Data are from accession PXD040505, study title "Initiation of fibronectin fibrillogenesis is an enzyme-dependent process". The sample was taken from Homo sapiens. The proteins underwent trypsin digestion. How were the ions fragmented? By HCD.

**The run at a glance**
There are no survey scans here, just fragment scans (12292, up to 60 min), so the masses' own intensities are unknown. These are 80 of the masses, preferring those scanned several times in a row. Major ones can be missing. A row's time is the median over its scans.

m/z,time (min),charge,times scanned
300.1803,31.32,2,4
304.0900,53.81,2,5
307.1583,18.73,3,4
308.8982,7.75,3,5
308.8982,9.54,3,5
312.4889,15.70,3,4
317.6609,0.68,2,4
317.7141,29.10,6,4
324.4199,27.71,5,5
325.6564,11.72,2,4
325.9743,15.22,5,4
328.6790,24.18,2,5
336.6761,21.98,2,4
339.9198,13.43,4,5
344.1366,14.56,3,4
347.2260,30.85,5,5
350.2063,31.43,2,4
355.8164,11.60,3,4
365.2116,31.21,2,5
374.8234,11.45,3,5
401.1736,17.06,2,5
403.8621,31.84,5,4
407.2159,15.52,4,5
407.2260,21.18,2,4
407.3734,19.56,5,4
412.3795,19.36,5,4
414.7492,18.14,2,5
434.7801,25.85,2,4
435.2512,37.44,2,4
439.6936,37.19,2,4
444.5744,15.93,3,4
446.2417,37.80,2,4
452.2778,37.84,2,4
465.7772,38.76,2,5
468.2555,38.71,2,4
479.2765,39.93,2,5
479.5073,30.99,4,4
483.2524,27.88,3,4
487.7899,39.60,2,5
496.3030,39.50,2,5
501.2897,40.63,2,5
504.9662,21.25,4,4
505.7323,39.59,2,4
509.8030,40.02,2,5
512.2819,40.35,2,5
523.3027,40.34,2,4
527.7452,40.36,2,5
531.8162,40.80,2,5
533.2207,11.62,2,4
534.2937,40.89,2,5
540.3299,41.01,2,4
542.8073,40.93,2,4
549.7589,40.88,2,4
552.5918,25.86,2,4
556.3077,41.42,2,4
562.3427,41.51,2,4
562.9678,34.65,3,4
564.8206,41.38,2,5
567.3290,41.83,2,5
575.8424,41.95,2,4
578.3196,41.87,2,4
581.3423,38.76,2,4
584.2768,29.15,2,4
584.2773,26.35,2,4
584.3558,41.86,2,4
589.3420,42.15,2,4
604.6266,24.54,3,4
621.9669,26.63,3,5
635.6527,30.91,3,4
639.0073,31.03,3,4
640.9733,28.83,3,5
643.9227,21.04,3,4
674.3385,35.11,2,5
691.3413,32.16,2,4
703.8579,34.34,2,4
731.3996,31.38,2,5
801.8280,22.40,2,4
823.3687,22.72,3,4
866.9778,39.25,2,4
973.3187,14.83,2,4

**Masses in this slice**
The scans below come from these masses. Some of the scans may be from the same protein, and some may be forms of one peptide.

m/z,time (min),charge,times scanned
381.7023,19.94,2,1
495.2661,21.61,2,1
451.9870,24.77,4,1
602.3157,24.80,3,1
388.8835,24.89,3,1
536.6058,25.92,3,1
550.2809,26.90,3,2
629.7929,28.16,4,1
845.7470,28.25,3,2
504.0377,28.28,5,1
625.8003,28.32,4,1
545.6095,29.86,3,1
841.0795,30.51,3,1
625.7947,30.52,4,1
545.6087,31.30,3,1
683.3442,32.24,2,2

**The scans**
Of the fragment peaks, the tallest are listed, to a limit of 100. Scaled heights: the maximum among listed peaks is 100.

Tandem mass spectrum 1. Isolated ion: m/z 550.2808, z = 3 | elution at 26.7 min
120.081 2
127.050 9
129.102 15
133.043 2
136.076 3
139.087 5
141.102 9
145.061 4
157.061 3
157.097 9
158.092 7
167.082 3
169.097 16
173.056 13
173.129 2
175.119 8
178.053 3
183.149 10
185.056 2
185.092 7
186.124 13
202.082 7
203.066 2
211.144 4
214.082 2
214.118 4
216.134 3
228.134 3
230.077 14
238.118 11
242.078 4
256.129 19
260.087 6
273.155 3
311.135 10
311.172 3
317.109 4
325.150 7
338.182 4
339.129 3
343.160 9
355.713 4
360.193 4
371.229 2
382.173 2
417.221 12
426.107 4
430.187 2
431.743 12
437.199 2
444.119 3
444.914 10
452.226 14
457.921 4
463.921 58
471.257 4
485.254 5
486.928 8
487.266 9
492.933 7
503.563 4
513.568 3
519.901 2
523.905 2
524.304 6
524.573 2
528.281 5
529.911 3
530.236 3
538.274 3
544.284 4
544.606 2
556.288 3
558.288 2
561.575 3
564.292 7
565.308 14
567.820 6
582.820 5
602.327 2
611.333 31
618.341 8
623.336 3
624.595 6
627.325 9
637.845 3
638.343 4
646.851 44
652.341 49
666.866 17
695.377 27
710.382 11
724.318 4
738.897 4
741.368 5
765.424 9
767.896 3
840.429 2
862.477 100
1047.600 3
What it could be:
1) GDSPASSK(cam)PISINYR (90%)
Ion assignments:
| m/z | ion |
|---|---|
| 136.076 | immonium Y |
| 141.102 | internal PA-CO |
| 145.061 | a2 |
| 157.097 | internal SP-CO |
| 158.092 | y1-NH3 |
| 167.082 | internal SP-H2O |
| 169.097 | internal PA |
| 173.056 | b2 |
| 175.119 | y1 |
| 183.149 | internal PI-CO |
| 185.056 | internal DS-H2O |
| 185.092 | internal SP |
| 203.066 | internal DS |
| 211.144 | internal PI |
| 228.134 | internal IN |
| 238.118 | internal SPA-H2O |
| 242.078 | b3-H2O |
| 256.129 | internal SPA |
| 260.087 | b3 |
| 273.155 | internal SK(cam) |
| 338.182 | y2 |
| 339.129 | b4-H2O |
| 343.160 | internal SPAS |
| 431.743 | y7(2+) |
| 452.226 | y3 |
| 463.921 | y12(3+) |
| 492.933 | y13(3+) |
| 524.304 | y8(2+) |
| 528.281 | internal PASSK(cam) |
| 544.284 | parent-H2O(3+) |
| 544.606 | parent-NH3(3+) |
| 565.308 | y4 |
| 567.820 | y9(2+) |
| 602.327 | y10-H2O(2+) |
| 611.333 | y10(2+) |
| 637.845 | y11-H2O(2+) |
| 638.343 | y11-NH3(2+) |
| 646.851 | y11(2+) |
| 652.341 | y5 |
| 695.377 | y12(2+) |
| 738.897 | y13(2+) |
| 765.424 | y6 |
| 862.477 | y7 |
| 1047.600 | y8 |

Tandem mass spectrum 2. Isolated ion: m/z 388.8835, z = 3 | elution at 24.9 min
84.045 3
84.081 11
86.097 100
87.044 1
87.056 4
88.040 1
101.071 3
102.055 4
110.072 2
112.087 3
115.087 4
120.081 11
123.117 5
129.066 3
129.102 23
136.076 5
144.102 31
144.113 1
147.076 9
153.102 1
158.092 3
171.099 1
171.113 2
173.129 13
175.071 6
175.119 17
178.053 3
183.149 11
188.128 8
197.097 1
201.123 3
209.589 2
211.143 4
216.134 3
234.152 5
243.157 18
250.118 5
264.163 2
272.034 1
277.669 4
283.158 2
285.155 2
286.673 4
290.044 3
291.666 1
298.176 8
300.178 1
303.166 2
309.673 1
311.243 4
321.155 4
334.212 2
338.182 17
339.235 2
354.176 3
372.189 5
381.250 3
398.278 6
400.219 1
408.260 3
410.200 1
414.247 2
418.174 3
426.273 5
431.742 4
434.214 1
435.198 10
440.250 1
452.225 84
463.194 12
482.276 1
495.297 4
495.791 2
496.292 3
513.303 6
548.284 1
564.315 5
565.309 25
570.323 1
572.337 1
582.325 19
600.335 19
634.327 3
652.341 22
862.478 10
Relative to scan 1, the neutral mass is about 484.19 Da lighter. Shared peaks include scan 1's y1, y2, y3, y4, y5, y7 and y7(2+).
What it could be:
1) SSKPISINYR (99%)
Ion assignments:
| m/z | ion |
|---|---|
| 84.081 | immonium K-NH3 |
| 86.097 | immonium L/I |
| 87.056 | immonium N |
| 112.087 | immonium R-NH3 |
| 136.076 | immonium Y |
| 147.076 | a2 |
| 158.092 | y1-NH3 |
| 173.129 | internal IS-CO |
| 175.071 | b2 |
| 175.119 | y1 |
| 183.149 | internal PI-CO |
| 201.123 | internal IS |
| 211.143 | internal PI |
| 216.134 | internal SK |
| 283.158 | y4(2+) |
| 285.155 | b3-H2O |
| 291.666 | b6-H2O(2+) |
| 298.176 | internal PIS |
| 303.166 | b3 |
| 321.155 | y2-NH3 |
| 338.182 | y2 |
| 400.219 | b4 |
| 426.273 | internal SKPI |
| 431.742 | y7(2+) |
| 434.214 | y3-H2O |
| 435.198 | y3-NH3 |
| 452.225 | y3 |
| 495.297 | b5-H2O |
| 495.791 | y8(2+) |
| 496.292 | y8(2+)+i |
| 513.303 | b5 |
| 548.284 | y4-NH3 |
| 565.309 | y4 |
| 572.337 | a6 |
| 582.325 | b6-H2O |
| 600.335 | b6 |
| 634.327 | y5-H2O |
| 652.341 | y5 |
| 862.478 | y7 |

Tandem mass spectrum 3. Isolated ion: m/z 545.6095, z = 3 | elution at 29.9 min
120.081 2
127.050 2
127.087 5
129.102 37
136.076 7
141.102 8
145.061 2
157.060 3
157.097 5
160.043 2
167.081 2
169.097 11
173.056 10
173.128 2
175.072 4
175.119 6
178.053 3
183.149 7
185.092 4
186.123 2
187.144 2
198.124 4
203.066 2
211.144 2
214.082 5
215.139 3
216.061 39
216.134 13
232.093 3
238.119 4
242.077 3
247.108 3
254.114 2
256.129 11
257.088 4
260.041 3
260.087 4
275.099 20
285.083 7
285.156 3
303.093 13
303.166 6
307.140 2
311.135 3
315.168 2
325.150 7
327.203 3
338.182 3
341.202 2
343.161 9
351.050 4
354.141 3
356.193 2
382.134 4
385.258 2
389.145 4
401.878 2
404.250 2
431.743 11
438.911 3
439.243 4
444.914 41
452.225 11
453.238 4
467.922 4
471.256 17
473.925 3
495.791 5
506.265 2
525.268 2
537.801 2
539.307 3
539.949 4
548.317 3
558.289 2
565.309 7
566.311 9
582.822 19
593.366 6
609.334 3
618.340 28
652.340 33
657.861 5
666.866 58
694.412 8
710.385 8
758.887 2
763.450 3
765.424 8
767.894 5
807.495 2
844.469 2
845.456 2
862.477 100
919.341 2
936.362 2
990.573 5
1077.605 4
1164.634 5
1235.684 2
Compared with scan 1, the neutral mass is about 14.01 Da lighter. Recurring here: that scan's y1, y2, y3, y4, y5, y6, y7 and y7(2+).
What it could be:
1) (carb)-GDSPASSKPISINYR (85%)
2) other (15%)
Ion assignments:
| m/z | ion |
|---|---|
| 136.076 | immonium Y |
| 141.102 | internal PA-CO |
| 157.060 | internal SS-H2O |
| 157.097 | internal SP-CO |
| 167.081 | internal SP-H2O |
| 169.097 | internal PA |
| 175.072 | internal SS |
| 175.119 | y1 |
| 183.149 | internal PI-CO |
| 185.092 | internal SP |
| 198.124 | internal SK-H2O |
| 203.066 | internal DS |
| 211.144 | internal PI |
| 216.061 | b2 |
| 216.134 | internal SK |
| 238.119 | internal SPA-H2O |
| 256.129 | internal SPA |
| 275.099 | a3 |
| 285.083 | b3-H2O |
| 285.156 | internal SSK-H2O |
| 303.093 | b3 |
| 303.166 | internal SSK |
| 315.168 | internal SIN |
| 338.182 | y2 |
| 343.161 | internal SPAS |
| 382.134 | b4-H2O |
| 431.743 | y7(2+) |
| 444.914 | y12(3+) |
| 452.225 | y3 |
| 471.256 | internal PASSK |
| 473.925 | y13(3+) |
| 495.791 | y8(2+) |
| 539.307 | y9(2+) |
| 565.309 | y4 |
| 582.822 | y10(2+) |
| 609.334 | y11-H2O(2+) |
| 618.340 | y11(2+) |
| 652.340 | y5 |
| 657.861 | y12-H2O(2+) |
| 666.866 | y12(2+) |
| 710.385 | y13(2+) |
| 758.887 | y14-H2O(2+) |
| 765.424 | y6 |
| 767.894 | y14(2+) |
| 844.469 | y7-H2O |
| 845.456 | y7-NH3 |
| 862.477 | y7 |
| 990.573 | y8 |
| 1077.605 | y9 |
| 1164.634 | y10 |
| 1235.684 | y11 |

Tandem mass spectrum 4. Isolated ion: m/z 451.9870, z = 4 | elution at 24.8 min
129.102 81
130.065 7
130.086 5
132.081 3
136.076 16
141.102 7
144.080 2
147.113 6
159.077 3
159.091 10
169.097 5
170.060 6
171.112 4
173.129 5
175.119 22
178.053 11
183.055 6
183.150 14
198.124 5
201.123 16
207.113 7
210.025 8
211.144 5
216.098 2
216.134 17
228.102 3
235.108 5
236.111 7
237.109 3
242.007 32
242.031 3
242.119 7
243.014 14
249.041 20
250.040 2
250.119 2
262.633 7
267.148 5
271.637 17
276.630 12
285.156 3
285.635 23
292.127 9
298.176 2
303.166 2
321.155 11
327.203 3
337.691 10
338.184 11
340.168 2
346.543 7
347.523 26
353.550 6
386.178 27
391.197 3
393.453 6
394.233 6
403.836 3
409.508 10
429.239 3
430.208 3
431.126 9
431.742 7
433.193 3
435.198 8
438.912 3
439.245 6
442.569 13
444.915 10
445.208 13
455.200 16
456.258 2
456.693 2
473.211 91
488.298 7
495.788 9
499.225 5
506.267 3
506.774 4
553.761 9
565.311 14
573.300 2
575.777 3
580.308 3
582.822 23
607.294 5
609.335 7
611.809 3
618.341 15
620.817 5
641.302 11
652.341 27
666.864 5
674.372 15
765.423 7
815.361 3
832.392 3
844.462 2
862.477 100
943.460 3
Relative to scan 1, the neutral mass is about 156.10 Da heavier. Recurring here: that scan's y1, y2, y4, y5, y6, y7 and y7(2+).
What it could be:
1) GRGDSPASSKPISINYR (99%)
Ion assignments:
| m/z | ion |
|---|---|
| 136.076 | immonium Y |
| 141.102 | internal PA-CO |
| 159.077 | internal AS |
| 169.097 | internal PA |
| 173.129 | internal IS-CO |
| 175.119 | y1 |
| 183.150 | internal PI-CO |
| 198.124 | internal SK-H2O |
| 201.123 | internal IS |
| 211.144 | internal PI |
| 216.134 | internal SK |
| 228.102 | b5-H2O(2+) |
| 237.109 | b5(2+) |
| 276.630 | b6-H2O(2+) |
| 285.156 | internal SSK-H2O |
| 285.635 | b6(2+) |
| 298.176 | internal PIS |
| 303.166 | internal SSK |
| 321.155 | b7(2+) |
| 338.184 | y2 |
| 386.178 | b4 |
| 391.197 | internal INY |
| 431.742 | y7(2+) |
| 435.198 | y3-NH3 |
| 444.915 | y12(3+) |
| 455.200 | b5-H2O |
| 473.211 | b5 |
| 495.788 | y8(2+) |
| 565.311 | y4 |
| 582.822 | y10(2+) |
| 609.335 | y11-H2O(2+) |
| 611.809 | b13-H2O(2+) |
| 618.341 | y11(2+) |
| 620.817 | b13(2+) |
| 641.302 | b7 |
| 652.341 | y5 |
| 666.864 | y12(2+) |
| 765.423 | y6 |
| 815.361 | b9 |
| 844.462 | y7-H2O |
| 862.477 | y7 |
| 943.460 | b10 |

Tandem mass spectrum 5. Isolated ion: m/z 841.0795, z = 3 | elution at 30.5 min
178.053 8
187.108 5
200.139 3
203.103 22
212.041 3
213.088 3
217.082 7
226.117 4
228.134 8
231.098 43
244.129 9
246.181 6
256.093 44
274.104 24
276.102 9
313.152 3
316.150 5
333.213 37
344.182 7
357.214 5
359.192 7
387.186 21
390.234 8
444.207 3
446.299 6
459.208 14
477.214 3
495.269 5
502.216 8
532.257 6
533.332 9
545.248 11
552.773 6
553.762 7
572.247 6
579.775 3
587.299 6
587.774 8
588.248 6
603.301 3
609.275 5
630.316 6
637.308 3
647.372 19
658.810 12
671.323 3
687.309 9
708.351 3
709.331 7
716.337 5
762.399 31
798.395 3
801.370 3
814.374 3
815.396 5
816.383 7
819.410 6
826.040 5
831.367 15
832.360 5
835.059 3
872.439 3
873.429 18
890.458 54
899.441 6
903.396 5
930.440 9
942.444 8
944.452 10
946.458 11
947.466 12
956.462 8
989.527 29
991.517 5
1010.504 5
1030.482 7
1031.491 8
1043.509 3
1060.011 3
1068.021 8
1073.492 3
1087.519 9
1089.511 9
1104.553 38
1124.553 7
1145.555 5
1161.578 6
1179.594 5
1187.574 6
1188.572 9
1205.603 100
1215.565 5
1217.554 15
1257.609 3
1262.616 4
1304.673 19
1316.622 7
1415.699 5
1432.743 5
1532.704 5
What it could be:
1) (carb)-TEIDKPSQM(ox)QVTDVQDNSISVK (65%)
2) other (35%)
Ion assignments:
| m/z | ion |
|---|---|
| 187.108 | internal SV |
| 200.139 | internal QV-CO |
| 217.082 | internal TD |
| 228.134 | internal QV |
| 244.129 | internal DK |
| 246.181 | y2 |
| 256.093 | b2-H2O |
| 274.104 | b2 |
| 276.102 | internal QM(ox) |
| 313.152 | internal PSQ |
| 316.150 | internal VTD |
| 333.213 | y3 |
| 357.214 | internal IDK |
| 359.192 | a3 |
| 387.186 | b3 |
| 444.207 | internal QVTD |
| 446.299 | y4 |
| 495.269 | y9(2+) |
| 502.216 | b4 |
| 533.332 | y5 |
| 545.248 | b9(2+) |
| 552.773 | y10(2+) |
| 588.248 | internal PSQM(ox)Q |
| 603.301 | y11(2+) |
| 609.275 | b10(2+) |
| 630.316 | b5 |
| 647.372 | y6 |
| 658.810 | b11(2+) |
| 687.309 | internal PSQM(ox)QV |
| 708.351 | y13-NH3(2+) |
| 709.331 | b12(2+) |
| 762.399 | y7 |
| 816.383 | b14(2+) |
| 835.059 | parent-H2O(3+) |
| 872.439 | y8-H2O |
| 873.429 | y8-NH3 |
| 890.458 | y8 |
| 942.444 | b8 |
| 946.458 | y17(2+) |
| 989.527 | y9 |
| 1010.504 | y18(2+) |
| 1068.021 | y19(2+) |
| 1087.519 | y10-NH3 |
| 1104.553 | y10 |
| 1124.553 | y20(2+) |
| 1187.574 | y11-H2O |
| 1188.572 | y11-NH3 |
| 1205.603 | y11 |
| 1217.554 | b10 |
| 1304.673 | y12 |
| 1316.622 | b11 |
| 1415.699 | y13-NH3 |
| 1432.743 | y13 |
| 1532.704 | b13 |

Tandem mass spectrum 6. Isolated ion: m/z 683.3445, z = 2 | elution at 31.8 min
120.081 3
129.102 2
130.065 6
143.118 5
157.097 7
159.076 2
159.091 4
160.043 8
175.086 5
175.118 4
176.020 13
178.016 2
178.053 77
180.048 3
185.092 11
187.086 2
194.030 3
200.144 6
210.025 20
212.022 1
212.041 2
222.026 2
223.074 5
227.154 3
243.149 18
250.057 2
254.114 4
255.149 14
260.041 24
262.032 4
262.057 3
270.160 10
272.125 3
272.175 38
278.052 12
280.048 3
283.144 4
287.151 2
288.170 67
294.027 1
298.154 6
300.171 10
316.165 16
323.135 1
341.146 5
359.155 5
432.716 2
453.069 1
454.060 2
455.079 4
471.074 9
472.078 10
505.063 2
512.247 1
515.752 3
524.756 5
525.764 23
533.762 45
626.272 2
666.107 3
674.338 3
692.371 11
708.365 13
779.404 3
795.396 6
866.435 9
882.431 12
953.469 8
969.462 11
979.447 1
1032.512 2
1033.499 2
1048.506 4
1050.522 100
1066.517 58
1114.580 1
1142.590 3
What it could be: unassigned

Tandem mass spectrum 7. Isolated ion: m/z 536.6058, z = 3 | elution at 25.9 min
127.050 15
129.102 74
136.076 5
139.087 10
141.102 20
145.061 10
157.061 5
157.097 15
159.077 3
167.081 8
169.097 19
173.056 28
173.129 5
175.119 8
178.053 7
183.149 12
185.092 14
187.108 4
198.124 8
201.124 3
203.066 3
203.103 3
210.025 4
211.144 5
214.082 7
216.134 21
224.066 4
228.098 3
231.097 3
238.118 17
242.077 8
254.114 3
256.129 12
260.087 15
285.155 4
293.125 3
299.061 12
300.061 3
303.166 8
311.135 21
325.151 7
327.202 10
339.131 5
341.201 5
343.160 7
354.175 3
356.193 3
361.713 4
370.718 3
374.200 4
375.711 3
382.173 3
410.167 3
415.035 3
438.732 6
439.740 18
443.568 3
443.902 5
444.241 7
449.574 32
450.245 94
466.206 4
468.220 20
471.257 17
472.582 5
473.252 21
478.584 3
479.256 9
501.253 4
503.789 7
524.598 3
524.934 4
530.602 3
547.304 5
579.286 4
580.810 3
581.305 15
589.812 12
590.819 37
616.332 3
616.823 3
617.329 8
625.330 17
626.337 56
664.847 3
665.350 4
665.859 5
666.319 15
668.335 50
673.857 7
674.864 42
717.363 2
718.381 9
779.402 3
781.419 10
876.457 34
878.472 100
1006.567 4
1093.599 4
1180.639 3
What it could be: no reliable match

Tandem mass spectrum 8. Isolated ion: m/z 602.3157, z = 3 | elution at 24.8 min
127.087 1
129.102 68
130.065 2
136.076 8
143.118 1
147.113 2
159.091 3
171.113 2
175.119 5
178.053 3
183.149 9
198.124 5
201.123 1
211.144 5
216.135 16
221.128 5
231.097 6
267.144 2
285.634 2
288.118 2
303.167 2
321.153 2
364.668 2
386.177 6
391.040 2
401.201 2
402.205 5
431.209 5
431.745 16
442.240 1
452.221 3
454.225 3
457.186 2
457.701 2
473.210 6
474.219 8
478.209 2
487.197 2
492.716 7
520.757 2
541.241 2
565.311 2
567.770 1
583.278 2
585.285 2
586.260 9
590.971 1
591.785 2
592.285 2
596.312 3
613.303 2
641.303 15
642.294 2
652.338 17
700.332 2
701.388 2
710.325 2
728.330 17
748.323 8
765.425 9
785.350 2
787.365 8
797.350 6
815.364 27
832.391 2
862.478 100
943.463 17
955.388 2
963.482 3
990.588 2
The same neutral mass as scan 4, at another charge and at about the same time. Recurring here: scan 4's b9, b10, y1, y4, y5, y6, y7 and y7(2+).
What it could be:
1) GRGDSPASSKPISINYR (99%)
Ion assignments:
| m/z | ion |
|---|---|
| 136.076 | immonium Y |
| 175.119 | y1 |
| 183.149 | internal PI-CO |
| 198.124 | internal SK-H2O |
| 201.123 | internal IS |
| 211.144 | internal PI |
| 216.135 | internal SK |
| 285.634 | b6(2+) |
| 303.167 | internal SSK |
| 321.153 | b7(2+) |
| 364.668 | b8(2+) |
| 386.177 | b4 |
| 431.745 | y7(2+) |
| 452.221 | y3 |
| 473.210 | b5 |
| 520.757 | b11(2+) |
| 565.311 | y4 |
| 596.312 | parent-H2O(3+) |
| 613.303 | a7 |
| 641.303 | b7 |
| 652.338 | y5 |
| 700.332 | a8 |
| 701.388 | y13-H2O(2+) |
| 710.325 | b8-H2O |
| 728.330 | b8 |
| 765.425 | y6 |
| 787.365 | a9 |
| 797.350 | b9-H2O |
| 815.364 | b9 |
| 862.478 | y7 |
| 943.463 | b10 |
| 990.588 | y8 |

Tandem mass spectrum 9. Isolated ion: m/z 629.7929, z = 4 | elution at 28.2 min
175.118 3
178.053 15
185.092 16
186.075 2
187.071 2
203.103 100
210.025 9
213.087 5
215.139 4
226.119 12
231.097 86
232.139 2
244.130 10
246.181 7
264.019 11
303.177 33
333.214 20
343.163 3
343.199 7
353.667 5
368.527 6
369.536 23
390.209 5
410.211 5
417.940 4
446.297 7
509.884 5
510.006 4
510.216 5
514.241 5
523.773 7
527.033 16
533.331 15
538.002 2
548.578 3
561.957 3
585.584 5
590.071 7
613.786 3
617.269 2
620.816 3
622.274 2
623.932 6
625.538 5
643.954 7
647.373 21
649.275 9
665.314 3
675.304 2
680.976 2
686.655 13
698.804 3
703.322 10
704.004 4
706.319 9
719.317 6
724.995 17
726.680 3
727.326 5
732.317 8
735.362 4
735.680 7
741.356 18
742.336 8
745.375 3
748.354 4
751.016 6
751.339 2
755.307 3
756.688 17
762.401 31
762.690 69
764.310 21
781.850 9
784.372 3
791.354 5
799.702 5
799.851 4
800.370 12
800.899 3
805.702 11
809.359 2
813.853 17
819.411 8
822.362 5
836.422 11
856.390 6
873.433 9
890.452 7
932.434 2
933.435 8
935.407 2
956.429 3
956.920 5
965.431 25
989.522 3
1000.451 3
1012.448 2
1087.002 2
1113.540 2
What it could be:
1) TEIDKPSQM(ox)QVTDVQDNSISVK with a calcium ion in place of two protons (+37.947 Da); the site is not settled (90%)
Ion assignments:
| m/z | ion |
|---|---|
| 185.092 | internal PS |
| 203.103 | a2 |
| 213.087 | b2-H2O |
| 215.139 | y4-NH3(2+) |
| 231.097 | b2 |
| 244.130 | internal DK |
| 246.181 | y2 |
| 333.214 | y3 |
| 343.163 | internal VQD |
| 446.297 | y4 |
| 533.331 | y5 |
| 622.274 | y11(2+) |
| 625.538 | parent-NH3(4+) |
| 647.373 | y6 |
| 686.655 | y18(3+) |
| 724.995 | y19(3+) |
| 727.326 | y13-NH3(2+) |
| 745.375 | y7-NH3 |
| 755.307 | b13-H2O(2+) |
| 762.401 | y7 |
| 762.690 | y20(3+) |
| 764.310 | b13(2+) |
| 805.702 | y21(3+) |
| 809.359 | y14(2+) |
| 813.853 | b14(2+) |
| 873.433 | y8-NH3 |
| 890.452 | y8 |
| 933.435 | y17-CH4SO(2+) |
| 935.407 | b16(2+) |
| 956.429 | y17-H2O(2+) |
| 956.920 | y17-NH3(2+) |
| 965.431 | y17(2+) |
| 989.522 | y9 |
| 1087.002 | y19(2+) |

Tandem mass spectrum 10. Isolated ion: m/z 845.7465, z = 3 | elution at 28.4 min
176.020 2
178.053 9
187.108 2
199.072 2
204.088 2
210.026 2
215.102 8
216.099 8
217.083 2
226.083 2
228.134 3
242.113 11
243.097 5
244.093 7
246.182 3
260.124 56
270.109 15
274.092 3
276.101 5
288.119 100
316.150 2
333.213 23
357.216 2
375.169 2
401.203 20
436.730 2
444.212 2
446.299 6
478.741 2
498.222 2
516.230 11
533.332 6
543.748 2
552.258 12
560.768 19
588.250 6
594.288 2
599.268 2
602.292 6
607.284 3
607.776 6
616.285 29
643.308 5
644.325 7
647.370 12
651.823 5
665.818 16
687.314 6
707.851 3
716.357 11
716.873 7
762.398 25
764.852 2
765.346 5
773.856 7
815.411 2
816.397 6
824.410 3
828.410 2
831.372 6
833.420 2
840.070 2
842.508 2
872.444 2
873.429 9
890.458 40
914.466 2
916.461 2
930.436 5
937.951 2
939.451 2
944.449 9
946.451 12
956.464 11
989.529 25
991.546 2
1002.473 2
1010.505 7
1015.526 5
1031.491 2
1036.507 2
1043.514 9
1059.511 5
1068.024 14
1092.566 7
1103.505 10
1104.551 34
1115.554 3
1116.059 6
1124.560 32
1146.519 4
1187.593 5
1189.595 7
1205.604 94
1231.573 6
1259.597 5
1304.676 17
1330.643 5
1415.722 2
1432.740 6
Compared with scan 9, the neutral mass is about 19.08 Da heavier. Recurring here: that scan's y2, y3, y4, y5, y6, y7, y8 and y9. Moved by the same mass, divided by the ion's charge: scan 9's b13(2+) to 773.856.
What it could be:
1) TE(cam)IDKPSQM(ox)QVTDVQDNSISVK (60%)
2) (cam)-TEIDKPSQM(ox)QVTDVQDNSISVK (10%)
3) other (30%)
Ion assignments, taking the likeliest candidate:
| m/z | ion |
|---|---|
| 187.108 | internal SV |
| 199.072 | internal TD-H2O |
| 215.102 | internal DV |
| 216.099 | internal SQ |
| 217.083 | internal TD |
| 228.134 | internal QV |
| 244.093 | internal QD |
| 246.182 | y2 |
| 260.124 | a2 |
| 270.109 | b2-H2O |
| 276.101 | internal QM(ox) |
| 288.119 | b2 |
| 316.150 | internal VTD |
| 333.213 | y3 |
| 357.216 | internal IDK |
| 375.169 | internal M(ox)QV |
| 401.203 | b3 |
| 436.730 | y8-H2O(2+) |
| 444.212 | internal QVTD |
| 446.299 | y4 |
| 478.741 | b8(2+) |
| 498.222 | b4-H2O |
| 516.230 | b4 |
| 533.332 | y5 |
| 543.748 | b9-NH3(2+) |
| 552.258 | b9(2+) |
| 607.284 | b10-H2O(2+) |
| 607.776 | b10-NH3(2+) |
| 616.285 | b10(2+) |
| 644.325 | b5 |
| 647.370 | y6 |
| 665.818 | b11(2+) |
| 687.314 | internal PSQM(ox)QV |
| 707.851 | y13-H2O(2+) |
| 716.873 | y13(2+) |
| 762.398 | y7 |
| 764.852 | b13-H2O(2+) |
| 765.346 | b13-NH3(2+) |
| 773.856 | b13(2+) |
| 824.410 | parent-CH4SO(3+) |
| 828.410 | b7 |
| 840.070 | parent-NH3(3+) |
| 872.444 | y8-H2O |
| 873.429 | y8-NH3 |
| 890.458 | y8 |
| 937.951 | y17-NH3(2+) |
| 939.451 | b8-NH3 |
| 946.451 | y17(2+) |
| 956.464 | b8 |
| 989.529 | y9 |
| 1010.505 | y18(2+) |
| 1059.511 | y19-NH3(2+) |
| 1068.024 | y19(2+) |
| 1092.566 | y20-CH4SO(2+) |
| 1103.505 | b9 |
| 1104.551 | y10 |
| 1115.554 | y20-H2O(2+) |
| 1116.059 | y20-NH3(2+) |
| 1124.560 | y20(2+) |
| 1187.593 | y11-H2O |
| 1205.604 | y11 |
| 1231.573 | b10 |
| 1304.676 | y12 |
| 1330.643 | b11 |
| 1415.722 | y13-NH3 |
| 1432.740 | y13 |

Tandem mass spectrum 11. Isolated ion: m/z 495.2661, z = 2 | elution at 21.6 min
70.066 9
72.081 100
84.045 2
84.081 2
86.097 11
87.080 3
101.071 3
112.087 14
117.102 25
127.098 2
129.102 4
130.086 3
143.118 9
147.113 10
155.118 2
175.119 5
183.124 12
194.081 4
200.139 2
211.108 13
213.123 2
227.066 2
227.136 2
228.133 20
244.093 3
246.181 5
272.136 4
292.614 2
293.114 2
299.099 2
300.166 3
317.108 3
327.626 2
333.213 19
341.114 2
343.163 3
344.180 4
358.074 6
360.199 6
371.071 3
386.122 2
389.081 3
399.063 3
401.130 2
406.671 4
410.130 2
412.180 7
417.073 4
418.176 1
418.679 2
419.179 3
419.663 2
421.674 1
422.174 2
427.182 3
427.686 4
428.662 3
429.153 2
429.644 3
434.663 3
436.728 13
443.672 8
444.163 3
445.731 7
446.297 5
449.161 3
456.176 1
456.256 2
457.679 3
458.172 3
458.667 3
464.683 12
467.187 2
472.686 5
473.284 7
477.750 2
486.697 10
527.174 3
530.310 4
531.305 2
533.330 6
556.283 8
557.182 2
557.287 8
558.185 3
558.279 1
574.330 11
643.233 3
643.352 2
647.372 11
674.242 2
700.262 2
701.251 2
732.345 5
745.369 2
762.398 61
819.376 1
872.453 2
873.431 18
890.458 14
Relative to scan 9, this peptide measures about 1526.62 Da lighter. The peaks in common include that scan's y2, y3, y4, y5, y6, y7 and y8.
What it could be:
1) VQDNSISVK (99%)
Ion assignments:
| m/z | ion |
|---|---|
| 72.081 | immonium V |
| 84.045 | immonium Q-NH3 |
| 84.081 | immonium K-NH3 |
| 86.097 | immonium L/I |
| 101.071 | immonium Q |
| 129.102 | y1-H2O |
| 130.086 | y1-NH3 |
| 147.113 | y1 |
| 200.139 | a2 |
| 211.108 | b2-NH3 |
| 228.133 | b2 |
| 244.093 | internal QD |
| 246.181 | y2 |
| 299.099 | internal DNS-H2O |
| 317.108 | internal DNS |
| 333.213 | y3 |
| 343.163 | b3 |
| 436.728 | y8-H2O(2+) |
| 445.731 | y8(2+) |
| 446.297 | y4 |
| 533.330 | y5 |
| 647.372 | y6 |
| 745.369 | y7-NH3 |
| 762.398 | y7 |
| 872.453 | y8-H2O |
| 873.431 | y8-NH3 |
| 890.458 | y8 |

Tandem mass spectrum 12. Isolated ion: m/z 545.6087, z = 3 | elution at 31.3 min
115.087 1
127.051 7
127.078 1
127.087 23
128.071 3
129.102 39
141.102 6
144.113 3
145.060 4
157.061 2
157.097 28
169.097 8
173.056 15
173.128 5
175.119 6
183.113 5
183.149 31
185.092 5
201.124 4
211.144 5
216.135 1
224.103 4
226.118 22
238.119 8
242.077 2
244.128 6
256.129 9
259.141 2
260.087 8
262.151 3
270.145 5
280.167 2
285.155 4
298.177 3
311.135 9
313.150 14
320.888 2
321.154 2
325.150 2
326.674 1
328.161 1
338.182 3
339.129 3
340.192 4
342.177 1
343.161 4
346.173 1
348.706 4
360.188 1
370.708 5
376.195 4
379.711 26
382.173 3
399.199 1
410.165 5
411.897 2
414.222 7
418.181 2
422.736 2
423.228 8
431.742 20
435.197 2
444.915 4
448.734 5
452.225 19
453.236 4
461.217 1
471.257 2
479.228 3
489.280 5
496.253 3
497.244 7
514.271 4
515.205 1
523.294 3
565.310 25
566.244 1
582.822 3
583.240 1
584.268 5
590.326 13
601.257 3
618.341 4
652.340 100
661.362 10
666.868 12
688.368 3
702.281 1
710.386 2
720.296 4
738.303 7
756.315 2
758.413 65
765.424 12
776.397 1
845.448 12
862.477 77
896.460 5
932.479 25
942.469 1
The same precursor as scan 3. A modification may sit on another residue here, which would move the fragments between the two sites. Recurring here: that scan's y1, y2, y3, y4, y5, y6, y7 and y7(2+).
What it could be:
1) GDSPASSK(carb)PISINYR (90%)
Ion assignments:
| m/z | ion |
|---|---|
| 145.060 | a2 |
| 173.056 | b2 |
| 175.119 | y1 |
| 238.119 | internal SPA-H2O |
| 242.077 | b3-H2O |
| 256.129 | internal SPA |
| 260.087 | b3 |
| 280.167 | internal PIS-H2O |
| 298.177 | internal PIS |
| 321.154 | y2-NH3 |
| 326.674 | y5(2+) |
| 328.161 | internal SSK(carb)-H2O |
| 338.182 | y2 |
| 339.129 | b4-H2O |
| 343.161 | internal SPAS |
| 346.173 | internal SSK(carb) |
| 410.165 | b5-H2O |
| 422.736 | y7-H2O(2+) |
| 423.228 | y7-NH3(2+) |
| 431.742 | y7(2+) |
| 435.197 | y3-NH3 |
| 452.225 | y3 |
| 515.205 | b6 |
| 565.310 | y4 |
| 652.340 | y5 |
| 688.368 | y12(2+) |
| 756.315 | b8-NH3 |
| 765.424 | y6 |
| 845.448 | y7-NH3 |
| 862.477 | y7 |

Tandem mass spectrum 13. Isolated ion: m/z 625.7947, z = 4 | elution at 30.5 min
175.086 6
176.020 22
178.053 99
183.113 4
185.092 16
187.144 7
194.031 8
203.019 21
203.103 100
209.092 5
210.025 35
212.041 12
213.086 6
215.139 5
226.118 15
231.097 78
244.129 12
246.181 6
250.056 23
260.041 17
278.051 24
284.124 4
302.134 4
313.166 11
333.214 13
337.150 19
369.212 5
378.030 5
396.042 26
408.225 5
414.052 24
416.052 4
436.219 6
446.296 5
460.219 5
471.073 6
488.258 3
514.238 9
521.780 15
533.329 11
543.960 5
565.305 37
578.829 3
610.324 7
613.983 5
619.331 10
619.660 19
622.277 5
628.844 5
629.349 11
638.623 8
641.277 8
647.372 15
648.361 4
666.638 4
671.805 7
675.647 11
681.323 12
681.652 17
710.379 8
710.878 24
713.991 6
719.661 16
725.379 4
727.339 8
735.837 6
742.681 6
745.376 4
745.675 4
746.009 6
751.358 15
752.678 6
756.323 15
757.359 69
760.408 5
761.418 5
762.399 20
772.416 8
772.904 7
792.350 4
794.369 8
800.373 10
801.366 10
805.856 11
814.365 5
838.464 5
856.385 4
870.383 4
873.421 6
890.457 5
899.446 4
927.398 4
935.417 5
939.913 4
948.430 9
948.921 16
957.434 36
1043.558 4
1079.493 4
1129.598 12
Compared with scan 9, this peptide measures about 15.99 Da lighter. Recurring here: scan 9's y2, y3, y4, y5, y6, y7, y8 and y11(2+). Moved by the same mass, divided by the ion's charge: that scan's b13(2+) to 756.323, b14(2+) to 805.856, b16(2+) to 927.398, y14(2+) to 801.366, y17(2+) to 957.434.
What it could be:
1) TEIDKPSQMQVTDVQDNSISVK + a calcium ion in place of two protons (+37.947 Da) (site open) (90%)
Ion assignments:
| m/z | ion |
|---|---|
| 203.103 | a2 |
| 213.086 | b2-H2O |
| 215.139 | y4-NH3(2+) |
| 231.097 | b2 |
| 246.181 | y2 |
| 333.214 | y3 |
| 446.296 | y4 |
| 460.219 | internal MQVT |
| 533.329 | y5 |
| 622.277 | y11(2+) |
| 647.372 | y6 |
| 671.805 | y12(2+) |
| 681.323 | y18(3+) |
| 681.652 | y18(3+)+i |
| 719.661 | y19(3+) |
| 735.837 | y13(2+) |
| 745.376 | y7-NH3 |
| 756.323 | b13(2+) |
| 757.359 | y20(3+) |
| 762.399 | y7 |
| 792.350 | y14-H2O(2+) |
| 800.373 | y21(3+) |
| 801.366 | y14(2+) |
| 805.856 | b14(2+) |
| 856.385 | y15-H2O(2+) |
| 890.457 | y8 |
| 899.446 | b8 |
| 927.398 | b16(2+) |
| 948.430 | y17-H2O(2+) |
| 948.921 | y17-NH3(2+) |
| 957.434 | y17(2+) |

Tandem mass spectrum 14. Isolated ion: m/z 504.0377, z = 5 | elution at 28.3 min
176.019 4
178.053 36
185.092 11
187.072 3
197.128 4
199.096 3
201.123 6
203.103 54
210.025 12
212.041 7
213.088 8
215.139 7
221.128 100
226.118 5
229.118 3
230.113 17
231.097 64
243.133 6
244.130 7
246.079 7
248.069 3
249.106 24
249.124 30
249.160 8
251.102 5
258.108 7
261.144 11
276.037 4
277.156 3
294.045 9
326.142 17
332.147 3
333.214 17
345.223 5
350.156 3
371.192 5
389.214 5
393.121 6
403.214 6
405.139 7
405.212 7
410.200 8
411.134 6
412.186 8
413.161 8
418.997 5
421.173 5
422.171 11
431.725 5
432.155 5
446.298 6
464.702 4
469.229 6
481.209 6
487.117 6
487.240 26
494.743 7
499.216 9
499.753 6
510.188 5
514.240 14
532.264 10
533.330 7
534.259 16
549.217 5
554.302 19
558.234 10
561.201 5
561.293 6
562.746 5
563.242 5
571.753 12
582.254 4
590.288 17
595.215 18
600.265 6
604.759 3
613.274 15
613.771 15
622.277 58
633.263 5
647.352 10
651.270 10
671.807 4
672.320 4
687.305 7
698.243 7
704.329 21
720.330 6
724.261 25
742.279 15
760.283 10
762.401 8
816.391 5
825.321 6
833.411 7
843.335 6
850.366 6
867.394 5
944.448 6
What it could be:
1) TEIDKPSQM(ox)QVTDVQDNSISVK with a potassium ion in place of a proton (+37.956 Da) (unlocalised) (35%)
2) other (65%)
Ion assignments:
| m/z | ion |
|---|---|
| 203.103 | a2 |
| 213.088 | b2-H2O |
| 215.139 | y4-NH3(2+) |
| 231.097 | b2 |
| 333.214 | y3 |
| 446.298 | y4 |
| 464.702 | y8(2+) |
| 514.240 | y9(2+) |
| 533.330 | y5 |
| 562.746 | y10-H2O(2+) |
| 563.242 | y10-NH3(2+) |
| 571.753 | y10(2+) |
| 613.274 | y11-H2O(2+) |
| 613.771 | y11-NH3(2+) |
| 622.277 | y11(2+) |
| 671.807 | y12(2+) |
| 687.305 | internal PSQM(ox)QV |

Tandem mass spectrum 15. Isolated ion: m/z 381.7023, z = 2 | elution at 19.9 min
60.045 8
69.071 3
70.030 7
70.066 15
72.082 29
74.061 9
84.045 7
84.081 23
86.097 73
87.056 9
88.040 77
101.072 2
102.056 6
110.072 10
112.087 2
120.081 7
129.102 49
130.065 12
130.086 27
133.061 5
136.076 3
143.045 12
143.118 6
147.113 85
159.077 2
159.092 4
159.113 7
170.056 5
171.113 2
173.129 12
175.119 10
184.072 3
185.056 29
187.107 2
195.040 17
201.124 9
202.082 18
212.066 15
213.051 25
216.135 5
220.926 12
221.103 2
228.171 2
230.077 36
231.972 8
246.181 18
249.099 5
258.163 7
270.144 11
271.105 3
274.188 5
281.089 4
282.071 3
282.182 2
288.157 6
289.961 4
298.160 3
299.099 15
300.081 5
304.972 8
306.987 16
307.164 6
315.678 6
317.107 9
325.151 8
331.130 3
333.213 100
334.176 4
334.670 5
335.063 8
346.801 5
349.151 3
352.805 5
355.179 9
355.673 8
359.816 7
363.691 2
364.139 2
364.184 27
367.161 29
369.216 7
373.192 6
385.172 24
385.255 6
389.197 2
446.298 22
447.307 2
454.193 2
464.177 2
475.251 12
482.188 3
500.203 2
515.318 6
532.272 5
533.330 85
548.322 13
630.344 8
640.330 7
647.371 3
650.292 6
Compared with scan 11, the neutral mass is about 227.13 Da lighter. The peaks in common include scan 11's y1, y2, y3, y4, y5 and y6.
What it could be:
1) DNSISVK (99%)
Ion assignments:
| m/z | ion |
|---|---|
| 60.045 | immonium S |
| 72.082 | immonium V |
| 84.081 | immonium K-NH3 |
| 86.097 | immonium L/I |
| 87.056 | immonium N |
| 88.040 | a1 |
| 129.102 | y1-H2O |
| 130.086 | y1-NH3 |
| 147.113 | y1 |
| 159.113 | internal SV-CO |
| 173.129 | internal SI-CO |
| 187.107 | internal SV |
| 201.124 | internal SI |
| 202.082 | a2 |
| 212.066 | b2-H2O |
| 213.051 | b2-NH3 |
| 228.171 | y2-H2O |
| 230.077 | b2 |
| 246.181 | y2 |
| 258.163 | y5-H2O(2+) |
| 270.144 | internal SIS-H2O |
| 288.157 | internal SIS |
| 299.099 | b3-H2O |
| 300.081 | b3-NH3 |
| 315.678 | y6-NH3(2+) |
| 317.107 | b3 |
| 333.213 | y3 |
| 373.192 | parent-NH3(2+) |
| 446.298 | y4 |
| 500.203 | b5-NH3 |
| 515.318 | y5-H2O |
| 533.330 | y5 |
| 630.344 | y6-NH3 |
| 647.371 | y6 |

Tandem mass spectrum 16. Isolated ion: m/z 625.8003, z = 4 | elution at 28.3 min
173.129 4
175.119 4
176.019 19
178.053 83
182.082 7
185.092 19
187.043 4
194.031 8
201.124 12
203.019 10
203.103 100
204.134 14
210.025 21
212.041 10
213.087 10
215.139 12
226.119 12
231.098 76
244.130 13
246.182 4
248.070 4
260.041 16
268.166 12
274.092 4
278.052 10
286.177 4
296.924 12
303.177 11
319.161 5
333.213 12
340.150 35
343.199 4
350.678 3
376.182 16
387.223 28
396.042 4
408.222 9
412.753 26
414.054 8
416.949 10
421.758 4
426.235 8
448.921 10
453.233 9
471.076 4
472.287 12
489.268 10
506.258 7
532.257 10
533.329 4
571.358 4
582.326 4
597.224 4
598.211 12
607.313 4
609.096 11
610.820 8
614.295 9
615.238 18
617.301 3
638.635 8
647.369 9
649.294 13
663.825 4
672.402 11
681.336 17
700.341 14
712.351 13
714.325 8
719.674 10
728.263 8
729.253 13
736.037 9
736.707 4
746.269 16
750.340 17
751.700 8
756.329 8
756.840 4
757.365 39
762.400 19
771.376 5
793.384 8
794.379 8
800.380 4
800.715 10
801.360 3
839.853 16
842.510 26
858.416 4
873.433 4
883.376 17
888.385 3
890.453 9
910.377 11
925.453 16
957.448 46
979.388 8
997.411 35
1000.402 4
Compared with scan 9, the neutral mass is about 15.97 Da lighter. Recurring here: that scan's b2, y2, y3, y5, y6, y7 and y8. Moved by the same mass, divided by the ion's charge: scan 9's b13(2+) to 756.329, y11(2+) to 614.295, y14(2+) to 801.360, y17(2+) to 957.448, y18(3+) to 681.336.
What it could be:
1) TEIDKPSQM(ox)QVTDVQDNSISVK + a sodium ion in place of a proton (+21.982 Da) (site open) (80%)
2) TEIDKP(ox)SQMQVTDVQDNSISVK and a sodium ion in place of a proton (+21.982 Da), position not fixed by the fragments (10%)
Ion assignments, taking the likeliest candidate:
| m/z | ion |
|---|---|
| 203.103 | a2 |
| 213.087 | b2-H2O |
| 215.139 | y4-NH3(2+) |
| 231.098 | b2 |
| 246.182 | y2 |
| 333.213 | y3 |
| 387.223 | internal SISV |
| 533.329 | y5 |
| 614.295 | y11(2+) |
| 647.369 | y6 |
| 663.825 | y12(2+) |
| 681.336 | y18(3+) |
| 719.674 | y19(3+) |
| 756.329 | b13(2+) |
| 757.365 | y20(3+) |
| 762.400 | y7 |
| 771.376 | b7 |
| 800.380 | y21(3+) |
| 800.715 | y21(3+)+i |
| 801.360 | y14(2+) |
| 873.433 | y8-NH3 |
| 890.453 | y8 |
| 925.453 | y17-CH4SO(2+) |
| 957.448 | y17(2+) |

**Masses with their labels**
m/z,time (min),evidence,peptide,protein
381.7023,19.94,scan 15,DNSISVK,FN1
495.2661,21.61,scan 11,VQDNSISVK,FN1
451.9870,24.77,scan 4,GRGDSPASSKPISINYR,FN1
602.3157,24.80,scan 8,GRGDSPASSKPISINYR,FN1
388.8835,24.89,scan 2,SSKPISINYR,FN1
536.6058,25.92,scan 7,unknown,-
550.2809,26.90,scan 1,GDSPASSK(cam)PISINYR,FN1
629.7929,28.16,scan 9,"TEIDKPSQM(ox)QVTDVQDNSISVK and a calcium ion in place of two protons (+37.947 Da), position not fixed by the fragments",FN1
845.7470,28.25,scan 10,TE(cam)IDKPSQM(ox)QVTDVQDNSISVK (uncertain),"FN1, if the peptide is right"
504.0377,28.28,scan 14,TEIDKPSQM(ox)QVTDVQDNSISVK + a potassium ion in place of a proton (+37.956 Da) (site open) (only a guess),"FN1, if the peptide is right"
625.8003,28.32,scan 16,"TEIDKPSQM(ox)QVTDVQDNSISVK and a sodium ion in place of a proton (+21.982 Da), position not fixed by the fragments (site uncertain)",FN1
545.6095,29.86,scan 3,(carb)-GDSPASSKPISINYR,FN1
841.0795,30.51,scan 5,(carb)-TEIDKPSQM(ox)QVTDVQDNSISVK (uncertain),"FN1, if the peptide is right"
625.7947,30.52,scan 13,"TEIDKPSQMQVTDVQDNSISVK and a calcium ion in place of two protons (+37.947 Da), position not fixed by the fragments",FN1
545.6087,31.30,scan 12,GDSPASSK(carb)PISINYR,FN1
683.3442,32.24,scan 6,unknown,-

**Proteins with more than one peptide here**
- Scans 1, 2, 3, 4, 8, 9, 11, 12, 13, 15 and 16: 6 peptides of Fibronectin (FN1, P02751). These scans cover residues 1614-1652 of its 2477 residues. Scans 5, 10 and 14 may belong here too.